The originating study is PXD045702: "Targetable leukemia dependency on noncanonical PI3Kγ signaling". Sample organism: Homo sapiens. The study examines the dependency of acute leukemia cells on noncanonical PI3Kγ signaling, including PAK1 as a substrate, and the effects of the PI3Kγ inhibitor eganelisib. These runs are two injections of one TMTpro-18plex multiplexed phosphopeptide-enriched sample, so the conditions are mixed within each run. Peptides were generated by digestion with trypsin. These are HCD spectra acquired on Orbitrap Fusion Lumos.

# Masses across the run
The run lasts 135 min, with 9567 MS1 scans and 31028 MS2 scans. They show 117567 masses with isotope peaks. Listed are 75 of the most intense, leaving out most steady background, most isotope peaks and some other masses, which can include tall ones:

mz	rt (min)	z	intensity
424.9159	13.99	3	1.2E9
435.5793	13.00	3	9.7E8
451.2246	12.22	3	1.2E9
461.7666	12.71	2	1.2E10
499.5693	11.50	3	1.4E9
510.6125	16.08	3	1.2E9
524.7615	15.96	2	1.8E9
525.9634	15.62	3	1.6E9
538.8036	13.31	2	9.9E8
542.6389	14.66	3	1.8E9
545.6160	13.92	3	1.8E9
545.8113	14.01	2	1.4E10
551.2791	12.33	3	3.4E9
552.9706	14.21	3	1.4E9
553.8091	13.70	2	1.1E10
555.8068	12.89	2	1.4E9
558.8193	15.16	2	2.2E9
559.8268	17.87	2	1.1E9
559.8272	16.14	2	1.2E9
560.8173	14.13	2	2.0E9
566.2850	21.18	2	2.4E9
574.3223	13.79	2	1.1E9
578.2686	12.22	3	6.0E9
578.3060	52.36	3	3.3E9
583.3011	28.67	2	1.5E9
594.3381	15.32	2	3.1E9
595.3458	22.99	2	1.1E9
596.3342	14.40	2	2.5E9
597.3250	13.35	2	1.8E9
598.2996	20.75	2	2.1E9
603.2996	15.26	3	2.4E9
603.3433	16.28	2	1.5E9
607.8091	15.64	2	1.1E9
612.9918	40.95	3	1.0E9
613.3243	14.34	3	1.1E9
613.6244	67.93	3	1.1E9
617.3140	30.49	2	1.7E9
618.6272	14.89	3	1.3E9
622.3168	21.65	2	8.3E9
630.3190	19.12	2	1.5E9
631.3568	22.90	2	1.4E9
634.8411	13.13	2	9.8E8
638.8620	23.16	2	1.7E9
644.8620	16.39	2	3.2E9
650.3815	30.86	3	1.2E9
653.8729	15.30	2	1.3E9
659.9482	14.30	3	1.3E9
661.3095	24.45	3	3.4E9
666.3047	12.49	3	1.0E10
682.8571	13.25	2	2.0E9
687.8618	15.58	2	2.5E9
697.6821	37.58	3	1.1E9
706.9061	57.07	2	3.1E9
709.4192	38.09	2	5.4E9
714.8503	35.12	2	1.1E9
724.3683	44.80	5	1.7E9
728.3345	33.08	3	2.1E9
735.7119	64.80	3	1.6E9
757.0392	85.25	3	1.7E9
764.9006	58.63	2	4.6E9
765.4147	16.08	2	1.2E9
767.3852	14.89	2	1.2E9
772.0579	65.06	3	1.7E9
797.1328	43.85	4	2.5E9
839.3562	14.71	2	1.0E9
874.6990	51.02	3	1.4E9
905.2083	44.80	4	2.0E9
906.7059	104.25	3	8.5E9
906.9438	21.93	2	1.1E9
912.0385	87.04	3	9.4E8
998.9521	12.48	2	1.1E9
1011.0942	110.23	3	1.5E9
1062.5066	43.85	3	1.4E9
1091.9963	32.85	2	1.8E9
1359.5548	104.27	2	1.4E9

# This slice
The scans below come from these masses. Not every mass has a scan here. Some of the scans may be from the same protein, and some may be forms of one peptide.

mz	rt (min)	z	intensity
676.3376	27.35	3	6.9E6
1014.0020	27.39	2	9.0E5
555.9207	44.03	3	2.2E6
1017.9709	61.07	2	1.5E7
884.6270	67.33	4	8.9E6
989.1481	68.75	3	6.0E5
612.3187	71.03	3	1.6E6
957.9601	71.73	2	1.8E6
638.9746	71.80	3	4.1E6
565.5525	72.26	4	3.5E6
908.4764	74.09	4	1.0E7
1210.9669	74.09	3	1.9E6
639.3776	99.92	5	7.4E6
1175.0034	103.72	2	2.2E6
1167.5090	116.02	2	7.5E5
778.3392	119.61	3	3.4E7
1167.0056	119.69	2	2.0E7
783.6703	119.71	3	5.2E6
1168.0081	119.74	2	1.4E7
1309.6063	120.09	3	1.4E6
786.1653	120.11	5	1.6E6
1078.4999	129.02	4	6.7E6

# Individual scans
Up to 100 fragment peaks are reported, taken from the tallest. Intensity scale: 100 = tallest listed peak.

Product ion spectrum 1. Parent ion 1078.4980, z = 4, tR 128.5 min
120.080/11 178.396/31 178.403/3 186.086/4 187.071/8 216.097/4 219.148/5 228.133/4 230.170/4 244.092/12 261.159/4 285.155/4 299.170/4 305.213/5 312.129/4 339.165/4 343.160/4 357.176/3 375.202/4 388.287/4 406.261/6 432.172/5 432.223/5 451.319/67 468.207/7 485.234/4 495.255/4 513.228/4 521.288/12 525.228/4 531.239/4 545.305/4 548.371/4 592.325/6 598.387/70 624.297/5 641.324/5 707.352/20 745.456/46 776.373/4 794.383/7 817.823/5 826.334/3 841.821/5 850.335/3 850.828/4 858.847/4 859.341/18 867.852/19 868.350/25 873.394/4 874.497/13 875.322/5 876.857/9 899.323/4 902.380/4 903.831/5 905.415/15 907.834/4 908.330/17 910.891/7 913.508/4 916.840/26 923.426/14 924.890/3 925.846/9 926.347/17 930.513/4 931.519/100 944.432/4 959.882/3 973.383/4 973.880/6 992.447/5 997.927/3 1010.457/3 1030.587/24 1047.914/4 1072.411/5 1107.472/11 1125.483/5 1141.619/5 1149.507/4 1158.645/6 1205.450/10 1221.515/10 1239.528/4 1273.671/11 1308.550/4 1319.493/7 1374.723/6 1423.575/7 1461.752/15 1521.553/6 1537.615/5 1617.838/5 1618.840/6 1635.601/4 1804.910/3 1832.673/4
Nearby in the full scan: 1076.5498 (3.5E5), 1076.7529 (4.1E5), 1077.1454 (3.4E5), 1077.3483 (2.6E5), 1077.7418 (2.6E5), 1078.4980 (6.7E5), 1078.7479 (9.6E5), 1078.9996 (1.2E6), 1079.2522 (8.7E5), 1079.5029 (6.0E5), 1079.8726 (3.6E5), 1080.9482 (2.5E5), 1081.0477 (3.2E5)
Ions assigned: 451.32: y1 | 598.39: y2 | 745.46: y3 | 874.50: y4 | 931.52: y5 | 1030.59: y6 | 1158.65: y7 | 1273.67: y8 | 1374.72: y9 | 1461.75: y10 | 1617.84: y12 | 406.26: b1 | 521.29: b2 | 592.33: b3 | 707.35: b4 | 794.38: b5 | 923.43: b6 | 1010.46: b7 | 1125.48: b8 | 1239.53: b9 | 1521.55: b11 | 1635.60: b12 | 913.51: y5-H2O | 1141.62: y7-NH3 | 776.37: b5-H2O | 905.42: b6-H2O | 992.45: b7-H2O | 1107.47: b8-H2O | 1221.52: b9-H2O | 1308.55: b10-H3PO4 | 1423.58: b11-H3PO4 | 1537.62: b12-H3PO4 | 1832.67: b14-H2O | 186.09: internal-QG | 187.07: internal-DA | 216.10: internal-NT | 228.13: internal-VQ | 244.09: internal-DQ | 261.16: internal-IF | 285.16: internal-VQG | 299.17: internal-QGL | 343.16: internal-DQV | 357.18: internal-GLGE | 375.20: internal-FVQ | 432.17: internal-STDQ | 432.22: internal-FVQG | 120.08: imm(F) | 305.21: whole tag | 1618.84: y12 13C
Peptide matches:
1. [+304.2071]-TDADSESDNS[+79.9663]DNNTIFVQGLGEGVSTDQVGEFFK[+304.2071]: 70%
2. [+304.2071]-TDADSES[+79.9663]DNSDNNTIFVQGLGEGVSTDQVGEFFK[+304.2071]: 25%
Localization is not certain.

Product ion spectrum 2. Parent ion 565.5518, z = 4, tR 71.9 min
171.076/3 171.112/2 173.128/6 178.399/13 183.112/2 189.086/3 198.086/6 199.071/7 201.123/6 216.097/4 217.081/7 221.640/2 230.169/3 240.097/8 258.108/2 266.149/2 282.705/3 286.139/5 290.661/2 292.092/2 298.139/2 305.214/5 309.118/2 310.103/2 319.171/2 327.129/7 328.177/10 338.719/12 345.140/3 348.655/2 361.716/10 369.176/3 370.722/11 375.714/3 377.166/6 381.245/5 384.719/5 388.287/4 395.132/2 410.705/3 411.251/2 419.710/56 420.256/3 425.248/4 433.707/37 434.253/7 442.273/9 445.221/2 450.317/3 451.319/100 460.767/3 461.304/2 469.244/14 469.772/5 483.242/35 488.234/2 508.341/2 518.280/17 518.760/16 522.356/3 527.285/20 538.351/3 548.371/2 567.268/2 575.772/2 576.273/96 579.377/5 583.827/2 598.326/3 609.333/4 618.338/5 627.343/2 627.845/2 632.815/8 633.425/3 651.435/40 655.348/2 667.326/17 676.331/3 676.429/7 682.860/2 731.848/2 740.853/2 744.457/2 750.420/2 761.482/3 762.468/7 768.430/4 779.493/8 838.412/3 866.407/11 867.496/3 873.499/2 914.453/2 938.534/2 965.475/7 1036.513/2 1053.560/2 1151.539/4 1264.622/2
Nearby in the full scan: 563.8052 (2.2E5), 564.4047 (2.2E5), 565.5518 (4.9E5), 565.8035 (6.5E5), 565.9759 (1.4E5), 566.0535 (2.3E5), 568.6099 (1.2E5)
Ions assigned: 451.32: y1 | 282.71: y2++ | 651.44: y3 | 779.49: y4 | 442.27: b1 | 221.64: b1++ | 348.66: b3++ | 377.17: b4++ | 866.41: b5 | 433.71: b5++ | 965.48: b6 | 483.24: b6++ | 1036.51: b7 | 518.76: b7++ | 1151.54: b8 | 576.27: b8++ | 1264.62: b9 | 632.82: b9++ | 676.33: b10++ | 740.85: b11++ | 633.43: y3-H2O | 761.48: y4-H2O | 762.47: y4-NH3 | 381.25: y4-H2O++ | 598.33: b3-H3PO4 | 655.35: b4-H3PO4 | 328.18: b4-H3PO4++ | 768.43: b5-H3PO4 | 384.72: b5-H3PO4++ | 867.50: b6-H3PO4 | 434.25: b6-H3PO4++ | 938.53: b7-H3PO4 | 469.77: b7-H3PO4++ | 1053.56: b8-H3PO4 | 527.29: b8-H3PO4++ | 567.27: b8-H2O++ | 583.83: b9-H3PO4++ | 627.34: b10-H3PO4++ | 667.33: b10-H2O++ | 731.85: b11-H2O++ | 838.41: a5 | 171.11: internal-GI | 173.13: internal-LS-CO | 183.11: internal-LS-H2O | 189.09: internal-SE-CO | 198.09: internal-QS-H2O | 199.07: internal-SE-H2O | 201.12: internal-LS | 216.10: internal-QS | 217.08: internal-SE | 240.10: internal-EQ-H2O | 258.11: internal-EQ | 286.14: internal-VAD | 327.13: internal-SEQ-H2O | 345.14: internal-SEQ | 305.21: whole tag | 627.85: b10-H3PO4++ 13C
Peptide matches:
1. [+304.2071]-HS[+79.9663]SGIVADLSEQSLK[+304.2071]: 55%
2. [+304.2071]-HSS[+79.9663]GIVADLSEQSLK[+304.2071]: 45%
Localization is not certain.

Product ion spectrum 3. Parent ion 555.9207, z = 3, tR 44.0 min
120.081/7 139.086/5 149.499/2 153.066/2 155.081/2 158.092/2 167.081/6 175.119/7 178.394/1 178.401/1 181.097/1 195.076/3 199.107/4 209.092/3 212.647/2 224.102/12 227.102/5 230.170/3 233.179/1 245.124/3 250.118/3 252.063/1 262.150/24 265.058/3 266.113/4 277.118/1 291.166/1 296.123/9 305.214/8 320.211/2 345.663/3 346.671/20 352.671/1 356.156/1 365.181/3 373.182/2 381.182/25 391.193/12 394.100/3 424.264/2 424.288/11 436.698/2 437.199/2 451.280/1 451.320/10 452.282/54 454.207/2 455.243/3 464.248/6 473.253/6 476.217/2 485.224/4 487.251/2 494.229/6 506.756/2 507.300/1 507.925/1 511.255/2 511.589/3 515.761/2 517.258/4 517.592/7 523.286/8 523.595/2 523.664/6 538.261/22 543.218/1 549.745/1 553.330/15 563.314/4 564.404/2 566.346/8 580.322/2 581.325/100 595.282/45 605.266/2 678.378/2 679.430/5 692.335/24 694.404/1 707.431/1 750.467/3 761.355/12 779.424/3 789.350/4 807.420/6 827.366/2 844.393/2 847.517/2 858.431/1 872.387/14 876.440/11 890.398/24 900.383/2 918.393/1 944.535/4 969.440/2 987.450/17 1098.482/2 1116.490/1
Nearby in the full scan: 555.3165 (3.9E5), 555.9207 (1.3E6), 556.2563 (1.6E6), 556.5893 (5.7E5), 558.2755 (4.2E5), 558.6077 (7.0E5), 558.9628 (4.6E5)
Ions assigned: 175.12: y1 | 262.15: y2 | 391.19: y3 | 538.26: y4 | 595.28: y5 | 692.34: y6 | 346.67: y6++ | 543.22: y9++ | 452.28: b1 | 581.33: b2 | 678.38: b3 | 807.42: b4 | 158.09: y1-NH3 | 245.12: y2-NH3 | 373.18: y3-H2O | 761.36: y7-H3PO4 | 381.18: y7-H3PO4++ | 890.40: y8-H3PO4 | 987.45: y9-H3PO4 | 494.23: y9-H3PO4++ | 1116.49: y10-H3PO4 | 563.31: b2-H2O | 876.44: b5-H3PO4 | 424.29: a1 | 553.33: a2 | 779.42: a4 | 155.08: internal-PG | 199.11: internal-EP-CO | 209.09: internal-EP-H2O | 227.10: internal-EP | 265.06: internal-S[+79.9663]P | 277.12: internal-FE | 394.10: internal-PES[+79.9663] | 120.08: imm(F) | 305.21: whole tag
Peptide matches:
1. [+304.2071]-FEPES[+79.9663]PGFESR: 99%

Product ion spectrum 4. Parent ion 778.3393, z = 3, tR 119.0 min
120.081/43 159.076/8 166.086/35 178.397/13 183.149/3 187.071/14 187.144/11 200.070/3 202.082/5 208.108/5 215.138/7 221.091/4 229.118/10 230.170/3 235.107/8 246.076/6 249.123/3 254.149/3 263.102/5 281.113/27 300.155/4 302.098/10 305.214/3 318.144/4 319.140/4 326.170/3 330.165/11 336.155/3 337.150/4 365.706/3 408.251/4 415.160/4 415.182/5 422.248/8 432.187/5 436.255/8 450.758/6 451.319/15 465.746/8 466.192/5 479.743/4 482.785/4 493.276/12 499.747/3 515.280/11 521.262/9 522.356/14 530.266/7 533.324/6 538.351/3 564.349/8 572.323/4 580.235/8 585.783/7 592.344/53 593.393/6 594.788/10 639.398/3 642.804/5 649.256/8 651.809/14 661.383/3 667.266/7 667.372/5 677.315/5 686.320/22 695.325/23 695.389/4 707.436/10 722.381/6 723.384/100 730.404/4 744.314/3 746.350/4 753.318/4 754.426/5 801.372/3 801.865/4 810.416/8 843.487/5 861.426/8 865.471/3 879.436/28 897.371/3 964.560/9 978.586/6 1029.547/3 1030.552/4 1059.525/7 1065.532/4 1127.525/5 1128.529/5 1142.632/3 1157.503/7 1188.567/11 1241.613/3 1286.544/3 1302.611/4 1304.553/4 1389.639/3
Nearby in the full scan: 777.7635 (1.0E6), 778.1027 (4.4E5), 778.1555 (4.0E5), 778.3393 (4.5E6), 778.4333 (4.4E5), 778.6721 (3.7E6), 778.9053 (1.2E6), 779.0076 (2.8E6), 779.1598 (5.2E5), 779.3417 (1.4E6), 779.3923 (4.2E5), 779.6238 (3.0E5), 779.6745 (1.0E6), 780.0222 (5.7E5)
Ions assigned: 166.09: y1 | 281.11: y2 | 436.26: b1 | 493.28: b2 | 592.34: b3 | 723.38: b4 | 810.42: b5 | 1304.55: b9 | 263.10: y2-H2O | 879.44: b6-H3PO4 | 1157.50: b8-H2O | 1286.54: b9-H2O | 564.35: a3 | 695.39: a4 | 300.16: internal-LDA | 302.10: internal-DAD | 318.14: internal-SFT-H2O | 330.17: internal-TLD | 336.16: internal-SFT | 415.18: internal-LDAD | 120.08: imm(F) | 305.21: whole tag
Peptide matches:
1. [+304.2071]-MGVMSS[+79.9663]PTENSFTLDADF: 98%

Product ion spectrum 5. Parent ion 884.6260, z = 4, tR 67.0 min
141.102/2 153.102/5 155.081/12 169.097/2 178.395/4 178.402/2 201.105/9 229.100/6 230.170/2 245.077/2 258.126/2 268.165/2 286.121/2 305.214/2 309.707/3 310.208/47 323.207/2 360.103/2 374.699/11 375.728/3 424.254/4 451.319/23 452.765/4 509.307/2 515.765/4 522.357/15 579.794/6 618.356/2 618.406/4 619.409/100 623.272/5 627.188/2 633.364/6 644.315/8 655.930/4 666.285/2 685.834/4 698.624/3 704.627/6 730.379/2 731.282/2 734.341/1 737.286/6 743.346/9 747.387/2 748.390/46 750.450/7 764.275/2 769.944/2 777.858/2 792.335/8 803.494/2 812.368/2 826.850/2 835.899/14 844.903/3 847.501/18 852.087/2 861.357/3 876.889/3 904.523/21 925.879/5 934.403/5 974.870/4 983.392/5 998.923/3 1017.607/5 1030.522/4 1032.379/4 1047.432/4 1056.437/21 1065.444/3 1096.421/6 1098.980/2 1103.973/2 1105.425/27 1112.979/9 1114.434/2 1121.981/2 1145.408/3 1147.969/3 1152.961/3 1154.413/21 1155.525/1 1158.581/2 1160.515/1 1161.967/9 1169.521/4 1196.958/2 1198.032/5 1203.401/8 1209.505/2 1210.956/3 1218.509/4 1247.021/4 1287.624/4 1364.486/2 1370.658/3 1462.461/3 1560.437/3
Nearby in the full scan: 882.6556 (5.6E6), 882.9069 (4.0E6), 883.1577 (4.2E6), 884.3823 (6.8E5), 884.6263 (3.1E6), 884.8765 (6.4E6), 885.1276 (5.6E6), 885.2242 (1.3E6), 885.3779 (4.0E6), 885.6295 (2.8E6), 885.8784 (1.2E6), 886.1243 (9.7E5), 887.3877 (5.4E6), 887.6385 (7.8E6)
Ions assigned: 451.32: y1 | 522.36: y2 | 619.41: y3 | 310.21: y3++ | 750.45: y4 | 375.73: y4++ | 847.50: y5 | 424.25: y5++ | 904.52: y6 | 452.77: y6++ | 1017.61: y7 | 509.31: y7++ | 633.36: b3 | 748.39: b4 | 374.70: b4++ | 1030.52: b7 | 515.77: b7++ | 1158.58: b8 | 579.79: b8++ | 1287.62: b9 | 644.32: b9++ | 792.34: b11++ | 1203.40: b17++ | 730.38: b4-H2O | 1370.66: b10-H3PO4 | 685.83: b10-H3PO4++ | 743.35: b11-H3PO4++ | 826.85: b12-H3PO4++ | 974.87: b14-H3PO4++ | 1032.38: b15-H3PO4++ | 1154.41: b17-H3PO4++ | 1210.96: b18-H3PO4++ | 141.10: internal-PA-CO | 155.08: internal-PG | 169.10: internal-PA | 201.11: internal-PM-CO | 229.10: internal-PM | 245.08: internal-ED | 268.17: internal-IGP | 286.12: internal-GPM | 360.10: internal-DED | 305.21: whole tag
Peptide matches:
1. [+304.2071]-GRDDPGQQET[+79.9663]DS[+79.9663]S[+79.9663]EDEDIIGPMPAK[+304.2071]: 99%

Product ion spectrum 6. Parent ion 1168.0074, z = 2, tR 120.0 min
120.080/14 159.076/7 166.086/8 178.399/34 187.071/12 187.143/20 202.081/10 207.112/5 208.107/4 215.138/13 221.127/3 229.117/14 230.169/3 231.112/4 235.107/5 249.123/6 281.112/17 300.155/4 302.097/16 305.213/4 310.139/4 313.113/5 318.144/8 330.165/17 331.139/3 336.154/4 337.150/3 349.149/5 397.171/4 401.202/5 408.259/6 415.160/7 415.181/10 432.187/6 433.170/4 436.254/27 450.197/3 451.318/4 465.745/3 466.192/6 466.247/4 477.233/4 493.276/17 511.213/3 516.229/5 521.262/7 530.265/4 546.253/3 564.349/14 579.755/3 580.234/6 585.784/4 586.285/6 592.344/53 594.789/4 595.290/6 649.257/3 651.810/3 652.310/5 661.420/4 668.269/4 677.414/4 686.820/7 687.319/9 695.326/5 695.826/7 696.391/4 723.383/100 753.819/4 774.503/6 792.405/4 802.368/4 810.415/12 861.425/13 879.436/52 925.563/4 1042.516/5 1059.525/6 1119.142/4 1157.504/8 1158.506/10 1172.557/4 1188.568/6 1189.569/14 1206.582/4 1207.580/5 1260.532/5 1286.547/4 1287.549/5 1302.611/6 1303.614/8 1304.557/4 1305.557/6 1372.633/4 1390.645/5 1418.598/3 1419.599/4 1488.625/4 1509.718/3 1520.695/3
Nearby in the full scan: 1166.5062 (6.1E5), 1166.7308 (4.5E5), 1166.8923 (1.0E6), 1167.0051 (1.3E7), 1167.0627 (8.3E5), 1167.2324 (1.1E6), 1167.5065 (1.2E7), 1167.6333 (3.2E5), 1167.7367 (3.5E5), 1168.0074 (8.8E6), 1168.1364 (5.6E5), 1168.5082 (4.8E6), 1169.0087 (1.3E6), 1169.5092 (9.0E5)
Ions assigned: 166.09: y1 | 281.11: y2 | 436.25: b1 | 493.28: b2 | 592.34: b3 | 723.38: b4 | 810.42: b5 | 1304.56: b9 | 1418.60: b10 | 792.41: b5-H2O | 879.44: b6-H3PO4 | 1157.50: b8-H2O | 1206.58: b9-H3PO4 | 1286.55: b9-H2O | 408.26: a1 | 564.35: a3 | 159.08: internal-DA-CO | 187.07: internal-DA | 187.14: internal-TL-CO | 202.08: internal-NS | 207.11: internal-SF-CO | 215.14: internal-TL | 221.13: internal-FT-CO | 229.12: internal-LD | 231.11: internal-FT-H2O | 235.11: internal-SF | 249.12: internal-FT | 300.16: internal-LDA | 302.10: internal-DAD | 318.14: internal-SFT-H2O | 330.17: internal-TLD | 331.14: internal-NSF-H2O | 336.15: internal-SFT | 349.15: internal-NSF | 401.20: internal-TLDA | 415.18: internal-LDAD | 450.20: internal-NSFT | 477.23: internal-FTLD | 120.08: imm(F) | 305.21: whole tag | 1158.51: b8-H2O 13C | 1207.58: b9-H3PO4 13C | 1287.55: b9-H2O 13C | 1305.56: b9 13C | 1419.60: b10 13C
Peptide matches:
1. [+304.2071]-MGVMSS[+79.9663]PTENSFTLDADF with an M+2 precursor: 95%

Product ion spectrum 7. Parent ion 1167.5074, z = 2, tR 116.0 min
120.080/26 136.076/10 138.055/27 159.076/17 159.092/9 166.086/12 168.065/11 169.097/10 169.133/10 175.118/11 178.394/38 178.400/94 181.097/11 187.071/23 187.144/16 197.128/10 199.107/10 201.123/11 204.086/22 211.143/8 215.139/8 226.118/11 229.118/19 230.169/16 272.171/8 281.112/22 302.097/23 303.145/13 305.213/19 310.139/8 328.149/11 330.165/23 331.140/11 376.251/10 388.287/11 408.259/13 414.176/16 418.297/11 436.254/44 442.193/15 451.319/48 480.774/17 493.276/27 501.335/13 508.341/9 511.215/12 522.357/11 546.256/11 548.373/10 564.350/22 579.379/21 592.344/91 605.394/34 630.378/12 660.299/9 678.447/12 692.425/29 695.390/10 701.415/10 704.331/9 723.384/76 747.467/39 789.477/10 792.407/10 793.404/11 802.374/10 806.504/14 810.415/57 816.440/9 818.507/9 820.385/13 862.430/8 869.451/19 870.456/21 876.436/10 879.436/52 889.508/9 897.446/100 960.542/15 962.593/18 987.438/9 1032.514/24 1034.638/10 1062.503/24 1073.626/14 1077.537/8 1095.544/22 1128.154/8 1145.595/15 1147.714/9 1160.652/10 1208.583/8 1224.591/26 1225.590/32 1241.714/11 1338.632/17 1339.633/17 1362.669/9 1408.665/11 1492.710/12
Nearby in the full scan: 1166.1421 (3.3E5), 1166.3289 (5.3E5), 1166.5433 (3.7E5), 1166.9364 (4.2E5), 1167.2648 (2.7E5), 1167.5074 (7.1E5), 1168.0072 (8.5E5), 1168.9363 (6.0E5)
Ions assigned: 166.09: y1 | 281.11: y2 | 436.25: b1 | 493.28: b2 | 592.34: b3 | 723.38: b4 | 810.42: b5 | 897.45: b6 | 1095.54: b8 | 1224.59: b9 | 1338.63: b10 | 792.41: b5-H2O | 879.44: b6-H2O | 1077.54: b8-H2O | 408.26: a1 | 564.35: a3 | 695.39: a4 | 869.45: a6 | 302.10: internal-DAD | 310.14: internal-PTE-H2O | 328.15: internal-PTE | 330.17: internal-TLD | 442.19: internal-PTEN | 120.08: imm(F) | 305.21: whole tag | 793.40: b5-H2O 13C | 870.46: a6 13C | 1225.59: b9 13C | 1339.63: b10 13C
Peptide matches:
1. [+304.2071]-MGVMSSPTENS[+79.9663]FTLDADF with an M+1 precursor: 90%
2. [+304.2071]-MGVMSSPTENSFT[+79.9663]LDADF with an M+1 precursor: 10%
Localization is not certain.

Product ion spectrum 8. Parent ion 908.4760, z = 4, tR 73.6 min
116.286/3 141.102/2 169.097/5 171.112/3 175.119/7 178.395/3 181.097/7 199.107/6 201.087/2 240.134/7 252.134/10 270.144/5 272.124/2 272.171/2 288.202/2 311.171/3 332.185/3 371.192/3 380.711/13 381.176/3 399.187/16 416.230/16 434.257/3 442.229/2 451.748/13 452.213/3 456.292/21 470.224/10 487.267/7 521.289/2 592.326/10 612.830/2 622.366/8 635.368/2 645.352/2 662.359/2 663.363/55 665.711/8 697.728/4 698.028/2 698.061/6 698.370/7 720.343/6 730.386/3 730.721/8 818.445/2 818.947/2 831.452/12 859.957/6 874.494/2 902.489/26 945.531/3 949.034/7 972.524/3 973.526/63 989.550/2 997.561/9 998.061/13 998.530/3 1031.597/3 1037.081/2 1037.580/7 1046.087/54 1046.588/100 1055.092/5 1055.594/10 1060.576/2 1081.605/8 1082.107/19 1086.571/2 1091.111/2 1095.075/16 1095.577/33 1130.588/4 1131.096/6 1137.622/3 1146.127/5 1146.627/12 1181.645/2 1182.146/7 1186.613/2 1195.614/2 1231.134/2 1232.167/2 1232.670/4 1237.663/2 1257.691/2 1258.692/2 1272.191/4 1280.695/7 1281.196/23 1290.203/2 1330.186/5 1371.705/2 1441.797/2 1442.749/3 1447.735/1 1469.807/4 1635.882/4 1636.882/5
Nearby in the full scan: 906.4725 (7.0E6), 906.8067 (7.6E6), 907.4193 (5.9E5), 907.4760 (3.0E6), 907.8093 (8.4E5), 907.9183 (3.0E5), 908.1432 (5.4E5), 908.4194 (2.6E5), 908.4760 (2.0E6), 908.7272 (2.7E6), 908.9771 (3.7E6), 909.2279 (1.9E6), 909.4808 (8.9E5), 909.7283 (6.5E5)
Ions assigned: 175.12: y1 | 288.20: y2 | 456.29: y4 | 720.34: y6 | 1095.08: y20++ | 730.39: y20+++ | 1130.59: y21++ | 434.26: b1 | 521.29: b2 | 592.33: b3 | 663.36: b4 | 831.45: b6 | 902.49: b7 | 973.53: b8 | 1371.71: b12 | 1442.75: b13 | 622.37: y6-H3PO4 | 1031.60: y10-H3PO4 | 1257.69: y12-H3PO4 | 949.03: y18-H3PO4++ | 997.56: y19-H3PO4++ | 1046.09: y20-H3PO4++ | 1086.57: y20-NH3++ | 1081.61: y21-H3PO4++ | 1146.13: y22-H3PO4++ | 1186.61: y22-NH3++ | 1181.65: y23-H3PO4++ | 1232.17: y24-H3PO4++ | 1280.70: y25-H3PO4++ | 645.35: b4-H2O | 635.37: a4 | 874.49: a7 | 945.53: a8 | 141.10: internal-AP-CO | 169.10: internal-AP | 171.11: internal-PT-CO | 181.10: internal-PT-H2O | 199.11: internal-PT | 201.09: internal-AE | 240.13: internal-AAP | 252.13: internal-APT-H2O | 270.14: internal-APT | 272.12: internal-AEA | 311.17: internal-AAPA | 399.19: internal-PTAE | 452.21: internal-PEPQ | 470.22: internal-PTAEA | 998.06: y19-H3PO4++ 13C | 1046.59: y20-H3PO4++ 13C | 1082.11: y21-H3PO4++ 13C | 1095.58: y20++ 13C | 1131.10: y21++ 13C | 1146.63: y22-H3PO4++ 13C | 1182.15: y23-H3PO4++ 13C | 1232.67: y24-H3PO4++ 13C | 1258.69: y12-H3PO4 13C
Peptide matches:
1. [+304.2071]-ESAAPAAAPTAEAPPPSVVTRPEPQALPS[+79.9663]PAIR: 99%

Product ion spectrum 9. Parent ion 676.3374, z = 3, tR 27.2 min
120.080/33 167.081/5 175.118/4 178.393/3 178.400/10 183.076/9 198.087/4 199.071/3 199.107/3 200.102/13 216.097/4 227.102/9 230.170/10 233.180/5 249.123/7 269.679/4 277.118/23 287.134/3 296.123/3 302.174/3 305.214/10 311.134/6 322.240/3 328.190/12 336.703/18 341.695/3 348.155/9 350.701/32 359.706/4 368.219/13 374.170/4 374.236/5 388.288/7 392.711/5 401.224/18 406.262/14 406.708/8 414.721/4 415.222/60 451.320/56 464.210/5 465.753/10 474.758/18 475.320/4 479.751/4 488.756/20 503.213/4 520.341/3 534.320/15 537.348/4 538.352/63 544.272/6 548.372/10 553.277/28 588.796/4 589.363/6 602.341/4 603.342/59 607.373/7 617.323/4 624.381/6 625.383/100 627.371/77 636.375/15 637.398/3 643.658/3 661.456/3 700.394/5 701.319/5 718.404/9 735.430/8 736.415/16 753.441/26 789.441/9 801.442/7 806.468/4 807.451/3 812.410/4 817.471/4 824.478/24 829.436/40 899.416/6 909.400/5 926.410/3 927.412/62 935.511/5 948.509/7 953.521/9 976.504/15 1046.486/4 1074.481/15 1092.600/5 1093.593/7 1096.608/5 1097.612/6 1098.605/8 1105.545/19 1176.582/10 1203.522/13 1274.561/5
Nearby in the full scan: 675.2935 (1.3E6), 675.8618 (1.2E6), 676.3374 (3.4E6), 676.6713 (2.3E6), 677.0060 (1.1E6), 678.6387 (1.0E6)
Ions assigned: 451.32: y1 | 538.35: y2 | 269.68: y2++ | 625.38: y3 | 753.44: y4 | 824.48: y5 | 953.52: y6 | 406.26: b1 | 534.32: b2 | 701.32: b3 | 927.41: b5 | 1074.48: b6 | 1203.52: b7 | 1274.56: b8 | 520.34: y2-H2O | 607.37: y3-H2O | 735.43: y4-H2O | 736.42: y4-NH3 | 368.22: y4-H2O++ | 806.47: y5-H2O | 807.45: y5-NH3 | 935.51: y6-H2O | 603.34: b3-H3PO4 | 700.39: b4-H3PO4 | 829.44: b5-H3PO4 | 909.40: b5-H2O | 976.50: b6-H3PO4 | 1105.55: b7-H3PO4 | 1176.58: b8-H3PO4 | 899.42: a5 | 1046.49: a6 | 198.09: internal-QS-H2O | 199.11: internal-PE-CO | 200.10: internal-AQ | 216.10: internal-QS | 227.10: internal-PE | 249.12: internal-EF-CO | 277.12: internal-EF | 287.13: internal-AQS | 348.16: internal-FEA | 374.17: internal-PEF | 503.21: internal-PEFE | 120.08: imm(F) | 305.21: whole tag
Peptide matches:
1. [+304.2071]-TQS[+79.9663]PEFEAQSSK[+304.2071]: 99%

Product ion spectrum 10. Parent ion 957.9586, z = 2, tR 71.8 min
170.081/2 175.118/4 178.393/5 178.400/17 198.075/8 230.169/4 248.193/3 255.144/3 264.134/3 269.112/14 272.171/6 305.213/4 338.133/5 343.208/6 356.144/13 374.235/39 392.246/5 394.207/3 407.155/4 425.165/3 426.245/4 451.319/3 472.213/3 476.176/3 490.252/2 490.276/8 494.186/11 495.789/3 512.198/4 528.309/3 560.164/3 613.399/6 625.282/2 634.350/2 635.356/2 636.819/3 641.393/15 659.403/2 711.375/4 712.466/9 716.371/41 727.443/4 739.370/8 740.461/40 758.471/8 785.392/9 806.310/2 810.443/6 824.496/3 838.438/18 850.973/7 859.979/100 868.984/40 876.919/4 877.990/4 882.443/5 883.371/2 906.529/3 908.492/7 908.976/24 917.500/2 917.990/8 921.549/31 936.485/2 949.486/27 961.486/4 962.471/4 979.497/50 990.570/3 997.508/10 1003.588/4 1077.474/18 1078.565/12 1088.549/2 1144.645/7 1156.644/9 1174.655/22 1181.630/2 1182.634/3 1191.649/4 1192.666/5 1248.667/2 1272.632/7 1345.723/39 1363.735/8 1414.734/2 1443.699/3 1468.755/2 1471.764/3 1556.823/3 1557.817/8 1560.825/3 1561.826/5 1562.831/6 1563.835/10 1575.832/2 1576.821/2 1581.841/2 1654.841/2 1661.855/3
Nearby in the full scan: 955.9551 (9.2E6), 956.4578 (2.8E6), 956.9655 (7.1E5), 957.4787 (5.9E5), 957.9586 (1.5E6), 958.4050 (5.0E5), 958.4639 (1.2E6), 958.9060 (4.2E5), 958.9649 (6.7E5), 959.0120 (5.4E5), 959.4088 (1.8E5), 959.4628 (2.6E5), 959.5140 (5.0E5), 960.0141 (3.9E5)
Ions assigned: 175.12: y1 | 272.17: y2 | 343.21: y3 | 490.28: y4 | 716.37: y6 | 883.37: y7 | 1077.47: y9 | 1443.70: y13 | 472.21: b1 | 739.37: b4 | 838.44: b5 | 255.14: y2-NH3 | 785.39: y7-H3PO4 | 882.44: y8-H3PO4 | 979.50: y9-H3PO4 | 490.25: y9-H3PO4++ | 1078.57: y10-H3PO4 | 1191.65: y11-H3PO4 | 1248.67: y12-H3PO4 | 1345.72: y13-H3PO4 | 528.31: b3-H3PO4 | 641.39: b4-H3PO4 | 740.46: b5-H3PO4 | 711.38: a4 | 810.44: a5 | 908.98: parent-H3PO4++ | 305.21: whole tag
Peptide matches:
1. [+304.2071]-S[+79.9663]PGLVPPS[+79.9663]PEFAPR: 99%

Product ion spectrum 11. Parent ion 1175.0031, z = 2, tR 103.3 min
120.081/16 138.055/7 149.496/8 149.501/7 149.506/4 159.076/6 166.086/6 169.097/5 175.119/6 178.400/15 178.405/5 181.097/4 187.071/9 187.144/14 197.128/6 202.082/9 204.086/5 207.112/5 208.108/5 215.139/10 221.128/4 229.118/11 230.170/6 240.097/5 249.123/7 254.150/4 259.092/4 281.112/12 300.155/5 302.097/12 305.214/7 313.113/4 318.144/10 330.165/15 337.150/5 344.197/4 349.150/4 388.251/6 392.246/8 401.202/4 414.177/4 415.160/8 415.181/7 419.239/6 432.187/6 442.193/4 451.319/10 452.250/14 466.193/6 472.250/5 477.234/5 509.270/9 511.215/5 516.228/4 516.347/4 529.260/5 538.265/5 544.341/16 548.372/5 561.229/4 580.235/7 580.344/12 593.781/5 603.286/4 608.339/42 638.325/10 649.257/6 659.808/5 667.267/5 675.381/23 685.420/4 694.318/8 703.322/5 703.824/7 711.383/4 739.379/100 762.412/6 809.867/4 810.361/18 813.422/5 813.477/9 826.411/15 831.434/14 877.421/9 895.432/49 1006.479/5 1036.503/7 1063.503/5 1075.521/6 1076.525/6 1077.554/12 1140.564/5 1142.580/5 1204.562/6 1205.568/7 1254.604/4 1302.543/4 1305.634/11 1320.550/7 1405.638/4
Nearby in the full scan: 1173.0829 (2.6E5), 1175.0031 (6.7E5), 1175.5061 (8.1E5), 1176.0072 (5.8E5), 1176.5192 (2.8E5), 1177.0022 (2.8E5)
Relative to scan 4, this peptide measures about 16.00 Da heavier. Shared peaks include scan 4's y1 and y2. Shifted by that mass: scan 4's b1 to 452.25, b2 to 509.27, b3 to 608.34, b4 to 739.38, b5 to 826.41.
Ions assigned: 166.09: y1 | 281.11: y2 | 452.25: b1 | 509.27: b2 | 608.34: b3 | 739.38: b4 | 826.41: b5 | 1320.55: b9 | 810.36: y7-H2O | 544.34: b3-CH4SO | 675.38: b4-CH4SO | 762.41: b5-CH4SO | 895.43: b6-H3PO4 | 1302.54: b9-H2O | 580.34: a3 | 711.38: a4 | 300.16: internal-LDA | 302.10: internal-DAD | 330.17: internal-TLD | 349.15: internal-NSF | 401.20: internal-TLDA | 415.18: internal-LDAD | 442.19: internal-PTEN | 477.23: internal-FTLD | 120.08: imm(F) | 305.21: whole tag
Peptide matches:
1. [+304.2071]-M[+15.9949]GVMSS[+79.9663]PTENSFTLDADF: 98%

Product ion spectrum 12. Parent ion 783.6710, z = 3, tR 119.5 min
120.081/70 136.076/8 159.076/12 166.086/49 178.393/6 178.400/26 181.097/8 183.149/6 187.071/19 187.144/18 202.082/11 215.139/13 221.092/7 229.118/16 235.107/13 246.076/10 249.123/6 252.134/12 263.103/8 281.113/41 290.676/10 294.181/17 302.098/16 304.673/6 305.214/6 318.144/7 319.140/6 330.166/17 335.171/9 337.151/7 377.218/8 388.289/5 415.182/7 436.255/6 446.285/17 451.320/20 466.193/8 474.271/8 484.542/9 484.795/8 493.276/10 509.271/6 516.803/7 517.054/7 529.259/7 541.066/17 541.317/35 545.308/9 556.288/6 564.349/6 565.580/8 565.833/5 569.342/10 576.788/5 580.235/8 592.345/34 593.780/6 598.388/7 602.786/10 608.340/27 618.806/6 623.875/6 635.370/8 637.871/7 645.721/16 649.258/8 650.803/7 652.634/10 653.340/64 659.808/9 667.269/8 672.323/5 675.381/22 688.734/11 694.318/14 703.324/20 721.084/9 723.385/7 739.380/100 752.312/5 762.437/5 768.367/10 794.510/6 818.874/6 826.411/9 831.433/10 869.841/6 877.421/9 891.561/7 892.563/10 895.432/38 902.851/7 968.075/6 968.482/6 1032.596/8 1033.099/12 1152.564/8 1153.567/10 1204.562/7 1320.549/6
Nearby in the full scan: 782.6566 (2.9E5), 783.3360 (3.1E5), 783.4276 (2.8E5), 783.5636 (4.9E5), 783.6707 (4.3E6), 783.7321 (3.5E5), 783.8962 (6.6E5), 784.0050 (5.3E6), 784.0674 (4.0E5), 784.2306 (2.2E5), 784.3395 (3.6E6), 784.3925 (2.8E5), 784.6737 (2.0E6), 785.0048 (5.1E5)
The same neutral mass as scan 11, at another charge, but 16 min later. A modification may sit on another residue here, which would move the fragments between the two sites. Shared peaks include that scan's b4, b5, b9, y1 and y2.
Ions assigned: 166.09: y1 | 281.11: y2 | 436.26: b1 | 493.28: b2 | 592.35: b3 | 739.38: b4 | 826.41: b5 | 1320.55: b9 | 263.10: y2-H2O | 675.38: b4-CH4SO | 895.43: b6-H3PO4 | 564.35: a3 | 302.10: internal-DAD | 330.17: internal-TLD | 415.18: internal-LDAD | 120.08: imm(F) | 305.21: whole tag
Peptide matches:
1. [+304.2071]-MGVM[+15.9949]SS[+79.9663]PTENSFTLDADF: 60%
2. [+304.2071]-M[+15.9949]GVMSS[+79.9663]PTENSFTLDADF: 35%
Localization is not certain.

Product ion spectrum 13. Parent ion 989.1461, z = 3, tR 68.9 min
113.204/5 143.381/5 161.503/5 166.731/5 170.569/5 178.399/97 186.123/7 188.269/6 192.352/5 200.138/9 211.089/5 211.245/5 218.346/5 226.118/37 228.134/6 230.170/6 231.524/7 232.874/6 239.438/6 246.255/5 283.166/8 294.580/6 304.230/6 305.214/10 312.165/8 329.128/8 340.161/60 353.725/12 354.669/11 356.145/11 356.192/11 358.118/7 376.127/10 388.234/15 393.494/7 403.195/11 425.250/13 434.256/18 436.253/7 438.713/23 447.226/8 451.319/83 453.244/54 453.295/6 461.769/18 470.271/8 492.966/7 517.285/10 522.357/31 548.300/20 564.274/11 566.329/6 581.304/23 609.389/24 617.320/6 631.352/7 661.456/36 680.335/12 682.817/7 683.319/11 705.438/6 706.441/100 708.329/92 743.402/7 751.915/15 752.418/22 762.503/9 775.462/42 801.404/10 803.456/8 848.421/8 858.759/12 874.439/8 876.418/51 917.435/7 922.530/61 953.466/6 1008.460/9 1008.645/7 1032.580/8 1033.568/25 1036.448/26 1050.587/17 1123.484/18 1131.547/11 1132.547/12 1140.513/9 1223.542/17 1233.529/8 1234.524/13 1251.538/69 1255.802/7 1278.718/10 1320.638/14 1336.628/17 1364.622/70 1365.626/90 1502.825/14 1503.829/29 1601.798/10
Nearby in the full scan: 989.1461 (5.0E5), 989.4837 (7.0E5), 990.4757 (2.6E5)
Ions assigned: none made
Peptide matches: none found

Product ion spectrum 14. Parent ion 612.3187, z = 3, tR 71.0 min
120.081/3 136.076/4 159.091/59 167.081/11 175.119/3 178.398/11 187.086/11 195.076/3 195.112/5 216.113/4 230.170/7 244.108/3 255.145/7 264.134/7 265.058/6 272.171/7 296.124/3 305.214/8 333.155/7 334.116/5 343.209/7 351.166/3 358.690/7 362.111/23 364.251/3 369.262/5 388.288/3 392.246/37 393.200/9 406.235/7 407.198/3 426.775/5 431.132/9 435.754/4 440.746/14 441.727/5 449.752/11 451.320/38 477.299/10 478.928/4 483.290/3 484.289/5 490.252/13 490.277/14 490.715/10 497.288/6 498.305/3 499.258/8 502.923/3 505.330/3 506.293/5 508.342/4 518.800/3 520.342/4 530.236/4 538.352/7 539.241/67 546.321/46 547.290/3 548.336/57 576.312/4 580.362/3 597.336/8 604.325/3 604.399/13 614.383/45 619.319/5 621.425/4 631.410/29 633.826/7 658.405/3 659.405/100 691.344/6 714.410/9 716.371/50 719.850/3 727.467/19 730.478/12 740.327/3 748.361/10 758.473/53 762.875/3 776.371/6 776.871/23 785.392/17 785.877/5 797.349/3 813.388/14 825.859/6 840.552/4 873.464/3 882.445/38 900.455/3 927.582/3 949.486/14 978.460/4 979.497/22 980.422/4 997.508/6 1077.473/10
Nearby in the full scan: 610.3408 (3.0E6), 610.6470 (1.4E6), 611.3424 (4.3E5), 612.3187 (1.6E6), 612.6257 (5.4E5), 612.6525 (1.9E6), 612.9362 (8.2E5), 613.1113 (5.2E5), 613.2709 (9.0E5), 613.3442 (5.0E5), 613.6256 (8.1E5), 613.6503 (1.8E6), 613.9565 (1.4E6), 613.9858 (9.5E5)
Against scan 10, the neutral mass is about 79.97 Da lighter. Recurring here: that scan's y1, y2, y3, y4, y6 and y9. Shifted by that mass: scan 10's b1 to 392.25, b4 to 659.41, b5 to 758.47.
Ions assigned: 175.12: y1 | 272.17: y2 | 343.21: y3 | 490.28: y4 | 619.32: y5 | 716.37: y6 | 358.69: y6++ | 980.42: y8 | 490.72: y8++ | 1077.47: y9 | 539.24: y9++ | 392.25: b1 | 546.32: b3 | 659.41: b4 | 758.47: b5 | 255.15: y2-NH3 | 785.39: y7-H3PO4 | 393.20: y7-H3PO4++ | 882.45: y8-H3PO4 | 441.73: y8-H3PO4++ | 979.50: y9-H3PO4 | 490.25: y9-H3PO4++ | 530.24: y9-H2O++ | 364.25: a1 | 631.41: a4 | 730.48: a5 | 195.11: internal-PP | 265.06: internal-PS[+79.9663] | 362.11: internal-PPS[+79.9663] | 120.08: imm(F) | 305.21: whole tag
Peptide matches:
1. [+304.2071]-SPGLVPPS[+79.9663]PEFAPR: 99%

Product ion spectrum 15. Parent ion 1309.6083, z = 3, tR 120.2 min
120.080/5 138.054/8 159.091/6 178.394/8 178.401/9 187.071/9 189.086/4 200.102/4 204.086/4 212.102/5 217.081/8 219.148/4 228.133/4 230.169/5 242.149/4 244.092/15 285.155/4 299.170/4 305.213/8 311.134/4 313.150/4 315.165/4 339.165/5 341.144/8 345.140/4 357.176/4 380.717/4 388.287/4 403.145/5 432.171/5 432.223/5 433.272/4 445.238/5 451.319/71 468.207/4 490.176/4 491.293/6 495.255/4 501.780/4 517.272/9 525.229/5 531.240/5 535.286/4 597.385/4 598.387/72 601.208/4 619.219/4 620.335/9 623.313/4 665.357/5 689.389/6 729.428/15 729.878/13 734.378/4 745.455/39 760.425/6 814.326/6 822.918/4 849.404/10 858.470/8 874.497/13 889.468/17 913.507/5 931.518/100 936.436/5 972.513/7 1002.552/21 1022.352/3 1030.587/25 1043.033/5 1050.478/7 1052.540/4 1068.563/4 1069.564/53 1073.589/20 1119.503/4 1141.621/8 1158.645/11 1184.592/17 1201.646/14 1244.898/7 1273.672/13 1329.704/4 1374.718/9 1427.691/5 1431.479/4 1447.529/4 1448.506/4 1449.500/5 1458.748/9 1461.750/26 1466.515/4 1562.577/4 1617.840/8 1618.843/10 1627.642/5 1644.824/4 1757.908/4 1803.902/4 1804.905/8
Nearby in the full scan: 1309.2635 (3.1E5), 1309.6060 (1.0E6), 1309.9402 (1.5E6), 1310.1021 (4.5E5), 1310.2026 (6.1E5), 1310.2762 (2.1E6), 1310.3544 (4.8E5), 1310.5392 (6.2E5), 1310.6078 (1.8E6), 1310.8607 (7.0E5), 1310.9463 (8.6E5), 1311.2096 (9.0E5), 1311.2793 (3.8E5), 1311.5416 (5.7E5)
Ions assigned: 451.32: y1 | 598.39: y2 | 745.46: y3 | 874.50: y4 | 931.52: y5 | 1030.59: y6 | 1158.65: y7 | 1273.67: y8 | 1374.72: y9 | 1461.75: y10 | 1617.84: y12 | 1803.90: y14 | 217.08: b2 | 403.15: b4 | 490.18: b5 | 619.22: b6 | 1022.35: b10 | 1466.52: b14 | 913.51: y5-H2O | 1141.62: y7-NH3 | 1043.03: y17-NH3++ | 601.21: b6-H2O | 1448.51: b14-H2O | 1562.58: b15-NH3 | 189.09: a2 | 187.07: internal-DA | 228.13: internal-VQ | 244.09: internal-DQ | 285.16: internal-VQG | 299.17: internal-QGL | 345.14: internal-TDQ | 357.18: internal-GLGE | 432.17: internal-STDQ | 432.22: internal-FVQG | 120.08: imm(F) | 305.21: whole tag | 1449.50: b14-H2O 13C | 1618.84: y12 13C | 1804.91: y14 13C
Peptide matches:
1. TDADSESDNSDNNTIFVQGLGEGVSTDQVGEFFK[+304.2071]: 99%

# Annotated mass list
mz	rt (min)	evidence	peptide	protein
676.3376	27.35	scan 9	[+304.2071]-TQS[+79.9663]PEFEAQSSK[+304.2071]	ZNF768
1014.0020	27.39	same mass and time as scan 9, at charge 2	[+304.2071]-TQS[+79.9663]PEFEAQSSK[+304.2071]	ZNF768
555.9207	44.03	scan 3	[+304.2071]-FEPES[+79.9663]PGFESR	ZNF768
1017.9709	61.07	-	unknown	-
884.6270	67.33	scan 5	[+304.2071]-GRDDPGQQET[+79.9663]DS[+79.9663]S[+79.9663]EDEDIIGPMPAK[+304.2071]	GPALPP1
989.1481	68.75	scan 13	unknown	-
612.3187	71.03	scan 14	[+304.2071]-SPGLVPPS[+79.9663]PEFAPR	ZNF768
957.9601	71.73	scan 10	[+304.2071]-S[+79.9663]PGLVPPS[+79.9663]PEFAPR	ZNF768
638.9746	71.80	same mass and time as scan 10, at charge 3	[+304.2071]-S[+79.9663]PGLVPPS[+79.9663]PEFAPR	ZNF768
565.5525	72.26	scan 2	[+304.2071]-HS[+79.9663]SGIVADLSEQSLK[+304.2071] (site uncertain)	PPP1R7
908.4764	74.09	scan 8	[+304.2071]-ESAAPAAAPTAEAPPPSVVTRPEPQALPS[+79.9663]PAIR	DDX17
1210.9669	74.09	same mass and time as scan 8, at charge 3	[+304.2071]-ESAAPAAAPTAEAPPPSVVTRPEPQALPS[+79.9663]PAIR	DDX17
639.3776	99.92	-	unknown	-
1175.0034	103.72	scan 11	[+304.2071]-M[+15.9949]GVMSS[+79.9663]PTENSFTLDADF	RRM2
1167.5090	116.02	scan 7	[+304.2071]-MGVMSSPTENS[+79.9663]FTLDADF with an M+1 precursor (site uncertain)	RRM2
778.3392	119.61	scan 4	[+304.2071]-MGVMSS[+79.9663]PTENSFTLDADF	RRM2
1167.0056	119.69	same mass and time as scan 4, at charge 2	[+304.2071]-MGVMSS[+79.9663]PTENSFTLDADF	RRM2
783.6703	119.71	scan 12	[+304.2071]-MGVM[+15.9949]SS[+79.9663]PTENSFTLDADF (site uncertain)	RRM2
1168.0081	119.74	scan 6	[+304.2071]-MGVMSS[+79.9663]PTENSFTLDADF with an M+2 precursor	RRM2
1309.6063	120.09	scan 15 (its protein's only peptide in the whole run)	TDADSESDNSDNNTIFVQGLGEGVSTDQVGEFFK[+304.2071]	TAF15 (rests on one peptide)
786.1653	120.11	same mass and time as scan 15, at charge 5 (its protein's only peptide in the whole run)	TDADSESDNSDNNTIFVQGLGEGVSTDQVGEFFK[+304.2071]	TAF15 (rests on one peptide)
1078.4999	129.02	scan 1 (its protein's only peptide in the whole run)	[+304.2071]-TDADSESDNS[+79.9663]DNNTIFVQGLGEGVSTDQVGEFFK[+304.2071] (site uncertain)	TAF15 (rests on one peptide)

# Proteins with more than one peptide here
- Scans 3, 9, 10 and 14: 3 peptides of Zinc finger protein 768 (ZNF768, Q9H5H4). These scans cover residues 79-103 and 158-169 of its 540 residues.